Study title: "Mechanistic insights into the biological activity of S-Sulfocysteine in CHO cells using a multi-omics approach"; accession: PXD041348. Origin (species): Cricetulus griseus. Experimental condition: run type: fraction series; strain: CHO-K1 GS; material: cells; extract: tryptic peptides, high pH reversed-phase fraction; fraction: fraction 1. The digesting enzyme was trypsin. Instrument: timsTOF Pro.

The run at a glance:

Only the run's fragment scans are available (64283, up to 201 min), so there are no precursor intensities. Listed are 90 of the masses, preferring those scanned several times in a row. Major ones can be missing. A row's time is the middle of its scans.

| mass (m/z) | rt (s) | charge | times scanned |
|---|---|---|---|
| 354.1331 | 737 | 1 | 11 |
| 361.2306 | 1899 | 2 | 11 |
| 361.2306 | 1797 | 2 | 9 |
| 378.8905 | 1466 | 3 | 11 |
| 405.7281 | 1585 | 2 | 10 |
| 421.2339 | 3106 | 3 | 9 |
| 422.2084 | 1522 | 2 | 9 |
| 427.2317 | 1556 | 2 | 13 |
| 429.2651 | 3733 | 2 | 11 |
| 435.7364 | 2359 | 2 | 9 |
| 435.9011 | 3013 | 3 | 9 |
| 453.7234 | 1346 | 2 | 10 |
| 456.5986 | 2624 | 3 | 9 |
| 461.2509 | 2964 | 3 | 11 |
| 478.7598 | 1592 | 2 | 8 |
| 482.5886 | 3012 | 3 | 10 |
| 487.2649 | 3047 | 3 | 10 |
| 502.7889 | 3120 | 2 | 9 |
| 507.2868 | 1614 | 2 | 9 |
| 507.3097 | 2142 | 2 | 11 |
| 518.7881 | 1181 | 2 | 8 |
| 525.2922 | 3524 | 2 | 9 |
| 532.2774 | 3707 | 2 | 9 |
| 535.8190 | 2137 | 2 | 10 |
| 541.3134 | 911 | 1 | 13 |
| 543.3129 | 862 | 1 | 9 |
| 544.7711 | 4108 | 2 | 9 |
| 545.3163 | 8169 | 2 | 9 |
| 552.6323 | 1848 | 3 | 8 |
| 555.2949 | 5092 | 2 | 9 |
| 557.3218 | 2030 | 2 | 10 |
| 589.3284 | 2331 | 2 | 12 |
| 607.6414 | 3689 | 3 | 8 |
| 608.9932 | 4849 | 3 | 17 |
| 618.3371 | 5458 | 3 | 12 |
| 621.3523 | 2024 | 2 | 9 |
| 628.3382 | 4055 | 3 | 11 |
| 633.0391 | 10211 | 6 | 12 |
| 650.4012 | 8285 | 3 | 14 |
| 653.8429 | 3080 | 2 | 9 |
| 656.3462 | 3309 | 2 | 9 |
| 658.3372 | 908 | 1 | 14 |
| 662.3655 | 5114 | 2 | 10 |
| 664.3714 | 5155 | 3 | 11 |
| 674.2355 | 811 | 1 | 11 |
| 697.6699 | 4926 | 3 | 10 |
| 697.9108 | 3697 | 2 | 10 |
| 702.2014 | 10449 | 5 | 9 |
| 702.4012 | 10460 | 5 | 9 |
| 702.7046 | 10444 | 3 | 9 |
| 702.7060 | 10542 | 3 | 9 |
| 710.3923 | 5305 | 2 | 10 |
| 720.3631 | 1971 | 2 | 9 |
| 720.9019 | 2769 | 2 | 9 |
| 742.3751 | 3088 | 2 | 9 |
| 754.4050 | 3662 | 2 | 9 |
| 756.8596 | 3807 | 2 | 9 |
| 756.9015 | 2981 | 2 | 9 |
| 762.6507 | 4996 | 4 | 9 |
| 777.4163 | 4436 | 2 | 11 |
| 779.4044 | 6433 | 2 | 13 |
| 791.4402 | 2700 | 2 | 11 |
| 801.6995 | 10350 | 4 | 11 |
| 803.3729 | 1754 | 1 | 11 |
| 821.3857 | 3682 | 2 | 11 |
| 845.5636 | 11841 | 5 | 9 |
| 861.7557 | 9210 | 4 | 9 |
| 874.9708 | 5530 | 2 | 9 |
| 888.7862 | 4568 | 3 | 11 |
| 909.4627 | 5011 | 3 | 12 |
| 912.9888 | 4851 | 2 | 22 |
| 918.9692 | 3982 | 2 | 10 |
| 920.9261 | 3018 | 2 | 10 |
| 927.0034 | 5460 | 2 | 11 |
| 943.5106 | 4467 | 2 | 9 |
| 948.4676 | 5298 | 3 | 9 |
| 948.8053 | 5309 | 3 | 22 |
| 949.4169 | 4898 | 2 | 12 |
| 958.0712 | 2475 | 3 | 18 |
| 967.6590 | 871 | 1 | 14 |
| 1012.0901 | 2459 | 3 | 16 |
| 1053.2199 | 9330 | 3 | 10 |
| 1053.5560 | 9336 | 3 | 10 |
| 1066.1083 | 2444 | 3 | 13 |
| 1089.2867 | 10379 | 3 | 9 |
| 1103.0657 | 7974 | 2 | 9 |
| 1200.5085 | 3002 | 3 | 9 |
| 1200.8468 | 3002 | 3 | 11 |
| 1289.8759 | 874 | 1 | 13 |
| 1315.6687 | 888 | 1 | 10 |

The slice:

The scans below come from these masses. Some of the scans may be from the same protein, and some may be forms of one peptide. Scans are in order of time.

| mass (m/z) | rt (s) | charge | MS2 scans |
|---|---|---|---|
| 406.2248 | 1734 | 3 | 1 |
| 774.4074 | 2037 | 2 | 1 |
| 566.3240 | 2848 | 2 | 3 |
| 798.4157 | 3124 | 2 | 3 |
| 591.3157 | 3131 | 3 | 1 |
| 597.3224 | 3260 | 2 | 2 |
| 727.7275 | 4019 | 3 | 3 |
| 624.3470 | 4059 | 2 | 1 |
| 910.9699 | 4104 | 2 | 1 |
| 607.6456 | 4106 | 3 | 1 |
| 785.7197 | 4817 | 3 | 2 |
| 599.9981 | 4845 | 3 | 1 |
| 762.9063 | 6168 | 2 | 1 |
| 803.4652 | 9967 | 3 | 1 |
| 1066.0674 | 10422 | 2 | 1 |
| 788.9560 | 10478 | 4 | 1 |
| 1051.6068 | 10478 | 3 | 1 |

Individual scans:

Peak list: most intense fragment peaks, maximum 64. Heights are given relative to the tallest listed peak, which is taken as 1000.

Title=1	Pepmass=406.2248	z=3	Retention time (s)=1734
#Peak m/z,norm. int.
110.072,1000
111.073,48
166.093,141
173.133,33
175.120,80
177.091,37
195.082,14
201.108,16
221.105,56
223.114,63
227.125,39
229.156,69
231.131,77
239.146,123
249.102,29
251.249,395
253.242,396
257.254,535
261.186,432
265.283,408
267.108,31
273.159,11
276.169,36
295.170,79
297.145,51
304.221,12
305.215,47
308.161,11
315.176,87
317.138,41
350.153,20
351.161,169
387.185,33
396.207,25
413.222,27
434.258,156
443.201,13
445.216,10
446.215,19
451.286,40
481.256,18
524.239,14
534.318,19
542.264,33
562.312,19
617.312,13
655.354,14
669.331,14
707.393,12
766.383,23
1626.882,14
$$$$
Fragment annotation:
110.07: immonium H
175.12: y1
276.17: y2
305.22: whole tag
413.22: y3
434.26: b1
534.32: a2
542.26: y4
562.31: b2
655.35: y5
766.38: y6-NH3
Proposed sequence: [TMTpro]-EQLEHTR (99%)

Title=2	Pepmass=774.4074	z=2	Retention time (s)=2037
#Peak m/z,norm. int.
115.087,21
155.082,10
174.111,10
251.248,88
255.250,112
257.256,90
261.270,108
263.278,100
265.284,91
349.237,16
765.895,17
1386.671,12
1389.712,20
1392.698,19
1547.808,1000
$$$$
Fragment annotation:
765.90: precursor-NH3²⁺
1547.81: precursor
Proposed sequence: [TMTpro]-AETQSAAAGPQGR (60%); alternatively something else (40%)

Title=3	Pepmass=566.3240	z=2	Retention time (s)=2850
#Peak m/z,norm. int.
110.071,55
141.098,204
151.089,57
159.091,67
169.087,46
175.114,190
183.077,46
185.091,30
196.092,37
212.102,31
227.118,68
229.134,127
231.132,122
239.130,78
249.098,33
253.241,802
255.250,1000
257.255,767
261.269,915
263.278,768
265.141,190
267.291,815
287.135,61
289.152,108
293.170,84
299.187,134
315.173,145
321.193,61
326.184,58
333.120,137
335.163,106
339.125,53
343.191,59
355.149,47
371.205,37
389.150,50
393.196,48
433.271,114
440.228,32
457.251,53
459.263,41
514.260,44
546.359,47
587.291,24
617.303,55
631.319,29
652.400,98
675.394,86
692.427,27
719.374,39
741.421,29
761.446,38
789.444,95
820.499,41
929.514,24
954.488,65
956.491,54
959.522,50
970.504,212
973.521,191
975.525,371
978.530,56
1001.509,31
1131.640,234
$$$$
Fragment annotation:
229.13: y4²⁺
326.18: y3-NH3
433.27: b1
440.23: y4-NH3
457.25: y4
546.36: b2
675.39: b3
761.45: a4
789.44: b4
1131.64: precursor
Proposed sequence: [TMTpro]-QLENPAR (90%)

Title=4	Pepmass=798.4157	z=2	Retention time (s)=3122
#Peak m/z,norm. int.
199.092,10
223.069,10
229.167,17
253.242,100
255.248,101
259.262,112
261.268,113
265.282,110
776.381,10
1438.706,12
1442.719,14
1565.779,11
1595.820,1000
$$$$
Fragment annotation:
1595.82: precursor
Proposed sequence: [TMTpro]-TELGSQTPESSR (60%); alternatively something else (40%)

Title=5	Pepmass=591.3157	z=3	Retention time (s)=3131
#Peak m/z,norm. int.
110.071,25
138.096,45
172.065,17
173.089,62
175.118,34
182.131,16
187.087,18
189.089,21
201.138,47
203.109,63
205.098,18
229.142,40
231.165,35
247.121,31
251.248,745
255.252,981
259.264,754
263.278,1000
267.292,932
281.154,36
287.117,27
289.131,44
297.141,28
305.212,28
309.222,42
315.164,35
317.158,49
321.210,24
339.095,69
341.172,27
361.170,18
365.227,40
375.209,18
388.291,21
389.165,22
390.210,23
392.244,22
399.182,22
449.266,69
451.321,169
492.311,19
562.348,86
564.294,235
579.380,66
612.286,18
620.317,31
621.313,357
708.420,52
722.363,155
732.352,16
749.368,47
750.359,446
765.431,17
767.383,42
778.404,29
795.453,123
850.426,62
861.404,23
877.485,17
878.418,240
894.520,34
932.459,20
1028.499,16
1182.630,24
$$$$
Fragment annotation:
305.21: whole tag
315.16: int QVS
392.24: b1
449.27: b2
451.32: y1
562.35: y2-NH3
564.29: b3
579.38: y2
621.31: b4
708.42: y3
722.36: a5
732.35: b5-H2O
750.36: b5
795.45: y4
850.43: a6
877.49: y5-NH3
878.42: b6
894.52: y5
Proposed sequence: [TMTpro]-SGDGEQVSEQK[TMTpro] (99%)

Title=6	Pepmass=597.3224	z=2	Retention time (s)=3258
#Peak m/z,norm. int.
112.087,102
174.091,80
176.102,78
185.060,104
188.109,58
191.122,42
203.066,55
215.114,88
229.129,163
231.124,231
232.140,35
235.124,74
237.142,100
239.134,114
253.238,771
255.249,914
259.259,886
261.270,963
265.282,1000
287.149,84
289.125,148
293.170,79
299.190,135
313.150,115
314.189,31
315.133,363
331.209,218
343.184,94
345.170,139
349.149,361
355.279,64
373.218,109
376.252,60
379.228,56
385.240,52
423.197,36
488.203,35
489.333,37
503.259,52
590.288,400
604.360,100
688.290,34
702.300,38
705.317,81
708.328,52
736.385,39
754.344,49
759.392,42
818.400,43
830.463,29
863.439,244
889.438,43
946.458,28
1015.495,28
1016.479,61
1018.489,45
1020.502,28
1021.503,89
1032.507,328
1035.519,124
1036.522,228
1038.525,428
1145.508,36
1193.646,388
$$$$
Fragment annotation:
112.09: immonium R-NH3
215.11: y2-NH3
232.14: y2
331.21: y3
376.25: b1
489.33: b2
503.26: y5
590.29: y6
604.36: b3
688.29: y7-NH3
705.32: y7
818.40: y8
863.44: b6
1193.65: precursor
Proposed sequence: [TMTpro]-AIDSGDVGR (85%); alternatively something else (15%)

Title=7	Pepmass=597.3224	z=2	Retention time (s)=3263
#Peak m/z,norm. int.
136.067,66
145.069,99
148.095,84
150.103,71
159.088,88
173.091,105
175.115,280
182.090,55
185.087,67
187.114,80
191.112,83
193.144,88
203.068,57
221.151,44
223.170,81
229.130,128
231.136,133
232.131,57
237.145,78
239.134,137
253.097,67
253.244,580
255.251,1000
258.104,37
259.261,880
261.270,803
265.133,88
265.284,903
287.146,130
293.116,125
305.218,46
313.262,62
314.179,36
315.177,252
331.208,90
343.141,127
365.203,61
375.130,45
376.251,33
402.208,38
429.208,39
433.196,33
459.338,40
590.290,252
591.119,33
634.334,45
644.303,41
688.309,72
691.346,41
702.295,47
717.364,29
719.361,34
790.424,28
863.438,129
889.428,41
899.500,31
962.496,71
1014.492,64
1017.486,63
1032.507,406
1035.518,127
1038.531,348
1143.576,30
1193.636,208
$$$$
Same precursor as scan 6 and at about the same time. Shared peaks include scan 6's b1, b6, y3 and y6.
Fragment annotation:
314.18: y3-NH3
331.21: y3
376.25: b1
429.21: y4-NH3
590.29: y6
863.44: b6
962.50: b7
1193.64: precursor
Proposed sequence: [TMTpro]-AIDSGDVGR (50%); alternatively something else (50%)

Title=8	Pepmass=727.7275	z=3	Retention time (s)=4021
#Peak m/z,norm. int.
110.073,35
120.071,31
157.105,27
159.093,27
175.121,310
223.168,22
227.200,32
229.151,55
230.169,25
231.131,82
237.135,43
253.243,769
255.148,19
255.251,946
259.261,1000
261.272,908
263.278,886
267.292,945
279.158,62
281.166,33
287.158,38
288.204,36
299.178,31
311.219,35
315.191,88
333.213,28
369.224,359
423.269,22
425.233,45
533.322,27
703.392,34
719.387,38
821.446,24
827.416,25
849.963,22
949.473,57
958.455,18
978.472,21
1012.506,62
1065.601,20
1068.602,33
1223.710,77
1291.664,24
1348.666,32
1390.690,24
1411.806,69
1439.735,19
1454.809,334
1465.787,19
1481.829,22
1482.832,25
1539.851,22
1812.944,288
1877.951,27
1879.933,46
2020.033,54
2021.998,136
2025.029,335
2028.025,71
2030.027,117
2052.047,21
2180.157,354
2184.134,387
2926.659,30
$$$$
Fragment annotation:
175.12: y1
255.15: y2-NH3
369.22: y3
958.46: y10
1223.71: b5
1411.81: b7
1465.79: b8-NH3
1482.83: b8
1539.85: b9
1812.94: b12
Proposed sequence: [TMTpro]-LK[TMTpro]EEDTSAGTGDPPR (90%)

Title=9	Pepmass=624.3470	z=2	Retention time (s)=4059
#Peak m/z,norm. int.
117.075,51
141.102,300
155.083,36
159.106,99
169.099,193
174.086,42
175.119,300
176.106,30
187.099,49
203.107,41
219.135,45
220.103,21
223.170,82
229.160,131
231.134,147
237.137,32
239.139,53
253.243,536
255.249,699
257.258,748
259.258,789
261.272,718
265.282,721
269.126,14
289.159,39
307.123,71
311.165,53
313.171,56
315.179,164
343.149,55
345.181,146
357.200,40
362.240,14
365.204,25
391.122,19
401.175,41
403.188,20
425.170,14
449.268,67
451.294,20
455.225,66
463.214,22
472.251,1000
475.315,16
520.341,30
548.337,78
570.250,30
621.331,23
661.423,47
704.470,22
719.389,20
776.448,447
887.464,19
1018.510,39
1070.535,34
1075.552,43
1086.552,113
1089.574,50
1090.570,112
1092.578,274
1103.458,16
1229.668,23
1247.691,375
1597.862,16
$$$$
Fragment annotation:
175.12: y1
362.24: b1
449.27: b2
455.23: y4-NH3
472.25: y4
520.34: a3
548.34: b3
570.25: y5-NH3
661.42: b4
776.45: b5
1247.69: precursor
Proposed sequence: [TMTpro]-GSVLDPAER (99%)

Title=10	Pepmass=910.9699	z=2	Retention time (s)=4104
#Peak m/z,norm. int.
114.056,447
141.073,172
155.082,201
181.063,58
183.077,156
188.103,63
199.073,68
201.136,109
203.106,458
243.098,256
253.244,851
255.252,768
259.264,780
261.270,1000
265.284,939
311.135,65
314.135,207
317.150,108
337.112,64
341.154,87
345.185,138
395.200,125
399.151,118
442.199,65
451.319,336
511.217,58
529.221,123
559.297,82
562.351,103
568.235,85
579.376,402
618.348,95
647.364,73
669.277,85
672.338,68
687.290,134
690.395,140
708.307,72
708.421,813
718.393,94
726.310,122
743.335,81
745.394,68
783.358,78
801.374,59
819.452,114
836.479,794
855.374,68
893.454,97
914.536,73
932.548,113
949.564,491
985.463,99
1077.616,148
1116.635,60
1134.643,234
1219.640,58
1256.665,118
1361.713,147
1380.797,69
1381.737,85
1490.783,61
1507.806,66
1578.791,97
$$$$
Fragment annotation:
114.06: b1
243.10: b2
314.14: b3
442.20: b4
451.32: y1
511.22: b5-H2O
529.22: b5
562.35: y2-NH3
568.24: b6-H2O
579.38: y2
618.35: y8²⁺
669.28: b7-H2O
687.29: b7
708.42: y3
726.31: b8-H2O
745.39: y11-H2O²⁺
819.45: y4-NH3
836.48: y4
932.55: y5-NH3
949.56: y5
985.46: b10
1077.62: y6
1116.64: y7-H2O
1134.64: y7
1490.78: y11-NH3
1507.81: y11
Proposed sequence: [Acetyl]-AEAQSGTGQLQEQK[TMTpro] (99%)

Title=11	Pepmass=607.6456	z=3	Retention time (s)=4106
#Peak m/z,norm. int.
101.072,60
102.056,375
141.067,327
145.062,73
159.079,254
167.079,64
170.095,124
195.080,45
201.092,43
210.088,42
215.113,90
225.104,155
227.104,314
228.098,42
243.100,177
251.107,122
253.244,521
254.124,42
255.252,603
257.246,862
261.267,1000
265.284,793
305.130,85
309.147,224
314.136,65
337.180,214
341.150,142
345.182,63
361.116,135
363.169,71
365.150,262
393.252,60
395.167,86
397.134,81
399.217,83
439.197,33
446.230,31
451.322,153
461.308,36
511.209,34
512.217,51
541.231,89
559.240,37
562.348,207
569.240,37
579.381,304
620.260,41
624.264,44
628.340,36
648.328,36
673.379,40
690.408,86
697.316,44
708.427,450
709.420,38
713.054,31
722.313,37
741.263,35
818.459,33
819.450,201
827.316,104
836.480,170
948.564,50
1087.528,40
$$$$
The same neutral mass as scan 10, in a different charge state and at about the same time. The peaks in common include scan 10's b2, b3, y1, y2, y3 and y4.
Fragment annotation:
101.07: immonium Q
102.06: immonium E
243.10: b2
314.14: b3
451.32: y1
562.35: y2-NH3
579.38: y2
690.41: y3-H2O
708.43: y3
819.45: y4-NH3
836.48: y4
Proposed sequence: [Acetyl]-AEAQSGTGQLQEQK[TMTpro] (90%)

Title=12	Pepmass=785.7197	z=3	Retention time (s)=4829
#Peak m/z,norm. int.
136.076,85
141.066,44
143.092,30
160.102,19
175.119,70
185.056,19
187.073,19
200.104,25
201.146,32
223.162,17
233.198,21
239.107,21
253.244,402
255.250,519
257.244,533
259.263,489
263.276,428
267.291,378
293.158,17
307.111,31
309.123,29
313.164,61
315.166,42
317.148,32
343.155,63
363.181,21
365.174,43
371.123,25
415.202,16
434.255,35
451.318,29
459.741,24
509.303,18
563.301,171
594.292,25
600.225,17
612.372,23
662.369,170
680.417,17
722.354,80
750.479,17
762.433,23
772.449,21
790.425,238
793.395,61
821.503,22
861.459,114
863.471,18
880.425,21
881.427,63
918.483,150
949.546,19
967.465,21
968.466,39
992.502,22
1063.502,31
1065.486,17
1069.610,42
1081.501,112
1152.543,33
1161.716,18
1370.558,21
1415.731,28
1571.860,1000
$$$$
Fragment annotation:
136.08: immonium Y
175.12: y1
434.26: b1
563.30: b2
594.29: y4
662.37: b3
722.35: y5
762.43: a4
790.43: b4
793.40: y6
861.46: b5
880.43: y7
918.48: b6
967.47: y8
1063.50: y9-H2O
1081.50: y9
1152.54: y10
Proposed sequence: [TMTpro]-EEVQAGVDAANSSAQQYQR (99%)

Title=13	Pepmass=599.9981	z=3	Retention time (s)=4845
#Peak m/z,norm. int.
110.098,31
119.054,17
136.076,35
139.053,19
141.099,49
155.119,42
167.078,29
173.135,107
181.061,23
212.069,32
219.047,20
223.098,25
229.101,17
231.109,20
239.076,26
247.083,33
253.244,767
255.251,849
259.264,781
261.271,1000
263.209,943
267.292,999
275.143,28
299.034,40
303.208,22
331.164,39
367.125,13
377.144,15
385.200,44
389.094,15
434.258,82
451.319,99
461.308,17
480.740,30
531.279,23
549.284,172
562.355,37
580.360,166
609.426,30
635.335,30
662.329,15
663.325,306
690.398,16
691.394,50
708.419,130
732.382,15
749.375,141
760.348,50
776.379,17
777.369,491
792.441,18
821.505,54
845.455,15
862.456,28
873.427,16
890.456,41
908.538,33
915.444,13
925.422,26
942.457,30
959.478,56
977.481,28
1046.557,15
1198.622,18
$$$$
Fragment annotation:
434.26: b1
451.32: y1
531.28: b2-H2O
549.28: b2
562.36: y2-H2O
580.36: y2
635.34: a3
663.33: b3
691.39: y3-NH3
708.42: y3
749.38: a4
760.35: b4-NH3
777.37: b4
821.51: y4
862.46: a5
873.43: b5-NH3
890.46: b5
908.54: y5
959.48: b6-H2O
977.48: b6
Proposed sequence: [TMTpro]-EDNNLSLQEK[TMTpro] (99%)

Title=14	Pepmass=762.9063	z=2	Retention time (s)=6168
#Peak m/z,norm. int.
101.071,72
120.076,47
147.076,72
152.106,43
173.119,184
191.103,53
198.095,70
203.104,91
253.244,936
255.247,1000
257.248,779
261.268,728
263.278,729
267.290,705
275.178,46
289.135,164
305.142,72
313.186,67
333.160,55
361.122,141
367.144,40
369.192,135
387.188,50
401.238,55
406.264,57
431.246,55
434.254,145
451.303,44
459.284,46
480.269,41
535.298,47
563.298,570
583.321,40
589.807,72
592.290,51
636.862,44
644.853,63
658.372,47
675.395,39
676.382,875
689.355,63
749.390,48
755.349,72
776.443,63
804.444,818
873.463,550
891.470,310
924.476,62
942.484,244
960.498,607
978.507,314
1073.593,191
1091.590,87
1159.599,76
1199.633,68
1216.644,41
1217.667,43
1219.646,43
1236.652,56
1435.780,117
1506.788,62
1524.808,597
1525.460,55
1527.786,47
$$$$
Fragment annotation:
101.07: immonium Q
191.10: y2
406.26: a1
434.25: b1
535.30: a2
563.30: b2
658.37: b3-H2O
676.38: b3
776.44: a4
804.44: b4
873.46: b5-H2O
891.47: b5
960.50: b6-H2O
978.51: b6
1073.59: b7-H2O
1091.59: b7
1435.78: b11
1524.81: precursor
Proposed sequence: [TMTpro]-EEIQSSISGVTA (99%)

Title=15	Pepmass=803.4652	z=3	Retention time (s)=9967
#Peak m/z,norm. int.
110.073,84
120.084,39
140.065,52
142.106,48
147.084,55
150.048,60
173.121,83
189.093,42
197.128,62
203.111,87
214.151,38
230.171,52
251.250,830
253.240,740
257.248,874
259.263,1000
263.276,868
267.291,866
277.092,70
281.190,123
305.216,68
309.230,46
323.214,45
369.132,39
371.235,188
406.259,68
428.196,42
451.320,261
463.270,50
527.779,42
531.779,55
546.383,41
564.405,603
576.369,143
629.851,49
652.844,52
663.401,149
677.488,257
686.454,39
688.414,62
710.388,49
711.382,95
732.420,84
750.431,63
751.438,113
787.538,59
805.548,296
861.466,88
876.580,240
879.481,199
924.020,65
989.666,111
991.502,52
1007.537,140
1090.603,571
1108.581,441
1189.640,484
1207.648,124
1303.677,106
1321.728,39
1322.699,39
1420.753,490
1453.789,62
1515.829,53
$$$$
Fragment annotation: nothing assigned
Proposed sequence: no peptide assigned
Some peaks fit a peptide that may have been co-isolated: [TMTpro]-TGLSSEQTVNVLAQILK[TMTpro] (3+, m/z 803.81): y1 451.32, y2 564.41, b3 576.37, b4 663.40, y3 677.49, b5 750.43, y4 805.55, y5 876.58, y6 989.67, b7 1007.54, b8 1108.58, b9 1207.65, b11 1420.75

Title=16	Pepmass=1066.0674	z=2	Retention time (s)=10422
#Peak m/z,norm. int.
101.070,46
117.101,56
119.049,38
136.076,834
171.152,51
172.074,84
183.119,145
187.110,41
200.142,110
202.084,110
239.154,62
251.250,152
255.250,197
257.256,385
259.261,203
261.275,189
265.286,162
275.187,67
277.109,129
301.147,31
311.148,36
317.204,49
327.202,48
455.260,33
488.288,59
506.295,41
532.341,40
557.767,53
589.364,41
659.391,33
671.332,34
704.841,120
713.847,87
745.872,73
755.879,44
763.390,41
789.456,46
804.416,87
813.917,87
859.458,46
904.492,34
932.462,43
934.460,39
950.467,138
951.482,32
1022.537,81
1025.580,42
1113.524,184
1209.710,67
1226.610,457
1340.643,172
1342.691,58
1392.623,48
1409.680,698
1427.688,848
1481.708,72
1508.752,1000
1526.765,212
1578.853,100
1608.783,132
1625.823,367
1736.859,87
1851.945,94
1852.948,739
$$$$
Fragment annotation:
101.07: immonium Q
136.08: immonium Y
301.15: int NSV
327.20: int VVQ
488.29: y4-H2O
506.30: y4
532.34: b2
589.36: b3
932.46: b6-H2O
950.47: b6
1113.52: b7
1226.61: b8
1340.64: b9
1409.68: b10-H2O
1427.69: b10
1508.75: b11-H2O
1526.77: b11
1608.78: b12-NH3
1625.82: b12
1736.86: b13-NH3
1852.95: b14
Proposed sequence: [TMTpro]-NLGNSC[Carbamidomethyl]YLNSVVQVLF (99%)

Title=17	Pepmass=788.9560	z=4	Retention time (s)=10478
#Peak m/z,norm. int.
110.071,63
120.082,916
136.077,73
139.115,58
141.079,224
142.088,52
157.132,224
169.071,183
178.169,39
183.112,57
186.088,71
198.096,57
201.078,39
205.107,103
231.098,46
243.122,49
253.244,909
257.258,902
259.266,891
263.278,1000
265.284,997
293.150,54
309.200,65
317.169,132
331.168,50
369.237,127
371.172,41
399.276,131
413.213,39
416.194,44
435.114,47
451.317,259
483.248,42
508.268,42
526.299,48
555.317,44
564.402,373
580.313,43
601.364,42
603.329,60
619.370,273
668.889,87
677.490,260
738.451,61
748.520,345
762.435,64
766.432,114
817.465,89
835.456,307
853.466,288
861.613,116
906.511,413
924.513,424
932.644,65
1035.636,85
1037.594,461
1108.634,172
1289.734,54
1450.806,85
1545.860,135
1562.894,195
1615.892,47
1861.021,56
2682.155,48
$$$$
Fragment annotation:
120.08: immonium F
186.09: int AN
413.21: int ANIN
416.19: int C[Carbamidomethyl]ALA
451.32: y1
564.40: y2
601.36: b3-H2O
619.37: b3
677.49: y3
748.52: y4
766.43: b4
835.46: b5-H2O
853.47: b5
861.61: y5
906.51: b6-H2O
924.51: b6
932.64: y6
1037.59: b7
1108.63: b8
1545.86: b12-NH3
1562.89: b12
1615.89: b13-H2O
Proposed sequence: [TMTpro]-VNTFSALANINLALEQGC[Carbamidomethyl]ALALLK[TMTpro] (99%)

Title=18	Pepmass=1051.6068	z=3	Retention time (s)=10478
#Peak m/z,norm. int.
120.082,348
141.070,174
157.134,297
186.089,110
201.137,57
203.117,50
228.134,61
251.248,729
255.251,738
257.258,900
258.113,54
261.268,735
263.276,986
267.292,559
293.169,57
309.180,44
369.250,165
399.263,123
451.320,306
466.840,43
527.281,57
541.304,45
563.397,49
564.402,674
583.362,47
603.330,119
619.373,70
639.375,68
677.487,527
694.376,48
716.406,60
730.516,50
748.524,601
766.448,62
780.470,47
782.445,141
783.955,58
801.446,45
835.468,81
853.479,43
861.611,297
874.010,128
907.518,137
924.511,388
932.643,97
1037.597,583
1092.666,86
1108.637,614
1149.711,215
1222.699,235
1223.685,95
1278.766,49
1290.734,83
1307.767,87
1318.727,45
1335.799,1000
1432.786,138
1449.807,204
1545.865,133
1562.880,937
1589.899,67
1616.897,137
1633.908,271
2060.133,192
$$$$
The same neutral mass as scan 17, at another charge and at about the same time. Shared peaks include scan 17's b8, b12, y1, y2, y3, y4, y5 and y6.
Fragment annotation:
120.08: immonium F
186.09: int AN
228.13: int NI
369.25: int ALAL
451.32: y1
564.40: y2
619.37: b3
639.38: y9²⁺
677.49: y3
730.52: y4-H2O
748.52: y4
766.45: b4
835.47: b5-H2O
853.48: b5
861.61: y5
924.51: b6
932.64: y6
1037.60: b7
1092.67: y7
1108.64: b8
1149.71: y8
1222.70: b9
1318.73: b10-NH3
1432.79: b11-NH3
1449.81: b11
1545.87: b12-NH3
1562.88: b12
1616.90: b13-NH3
1633.91: b13
Proposed sequence: [TMTpro]-VNTFSALANINLALEQGC[Carbamidomethyl]ALALLK[TMTpro] (99%)

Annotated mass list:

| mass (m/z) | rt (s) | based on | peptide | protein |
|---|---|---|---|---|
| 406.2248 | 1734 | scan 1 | [TMTpro]-EQLEHTR | Chromodomain-helicase-DNA-binding protein 2 (A0A061II64) |
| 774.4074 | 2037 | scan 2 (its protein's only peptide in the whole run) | [TMTpro]-AETQSAAAGPQGR (uncertain) | Shpk, if the peptide is right (rests on one peptide) |
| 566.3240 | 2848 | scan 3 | [TMTpro]-QLENPAR | Usp5 |
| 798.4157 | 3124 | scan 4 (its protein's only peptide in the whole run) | [TMTpro]-TELGSQTPESSR (uncertain) | Kansl2, if the peptide is right (rests on one peptide) |
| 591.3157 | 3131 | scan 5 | [TMTpro]-SGDGEQVSEQK[TMTpro] | Usp5 |
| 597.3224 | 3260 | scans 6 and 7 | [TMTpro]-AIDSGDVGR | Ras GTPase-activating-like protein IQGAP1 (G3IF62) |
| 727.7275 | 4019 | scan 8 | [TMTpro]-LK[TMTpro]EEDTSAGTGDPPR | Usp5 |
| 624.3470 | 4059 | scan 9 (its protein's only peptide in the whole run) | [TMTpro]-GSVLDPAER | Plectin (A0A8C2MPG2) (rests on one peptide) |
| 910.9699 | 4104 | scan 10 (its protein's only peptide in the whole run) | [Acetyl]-AEAQSGTGQLQEQK[TMTpro] | Rusc1 (rests on one peptide) |
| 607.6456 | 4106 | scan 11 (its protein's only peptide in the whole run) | [Acetyl]-AEAQSGTGQLQEQK[TMTpro] | Rusc1 (rests on one peptide) |
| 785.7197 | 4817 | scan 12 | [TMTpro]-EEVQAGVDAANSSAQQYQR | Ras GTPase-activating-like protein IQGAP1 (G3IF62) |
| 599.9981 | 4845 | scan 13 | [TMTpro]-EDNNLSLQEK[TMTpro] | Ras GTPase-activating-like protein IQGAP1 (G3IF62) |
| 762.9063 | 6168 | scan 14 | [TMTpro]-EEIQSSISGVTA | Ras GTPase-activating-like protein IQGAP1 (G3IF62) |
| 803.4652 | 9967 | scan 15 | no label | - |
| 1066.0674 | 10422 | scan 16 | [TMTpro]-NLGNSC[Carbamidomethyl]YLNSVVQVLF | Usp5 |
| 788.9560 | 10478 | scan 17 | [TMTpro]-VNTFSALANINLALEQGC[Carbamidomethyl]ALALLK[TMTpro] | Ras GTPase-activating-like protein IQGAP1 (G3IF62) |
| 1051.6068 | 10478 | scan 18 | [TMTpro]-VNTFSALANINLALEQGC[Carbamidomethyl]ALALLK[TMTpro] | Ras GTPase-activating-like protein IQGAP1 (G3IF62) |

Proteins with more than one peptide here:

- Scans 3, 5, 8 and 16: 4 peptides of Ubiquitin carboxyl-terminal hydrolase (Usp5, A0A8C2QCW6). These scans cover residues 79-93, 185-191, 330-345 and 396-406 of its 858 residues.
- Scans 6, 12, 13, 14, 17 and 18: 5 peptides of Ras GTPase-activating-like protein IQGAP1 (I79_022378, G3IF62). These scans cover residues 303-326, 369-387, 633-641, 723-734 and 1446-1455 of its 1675 residues. Scan 7 may belong here too.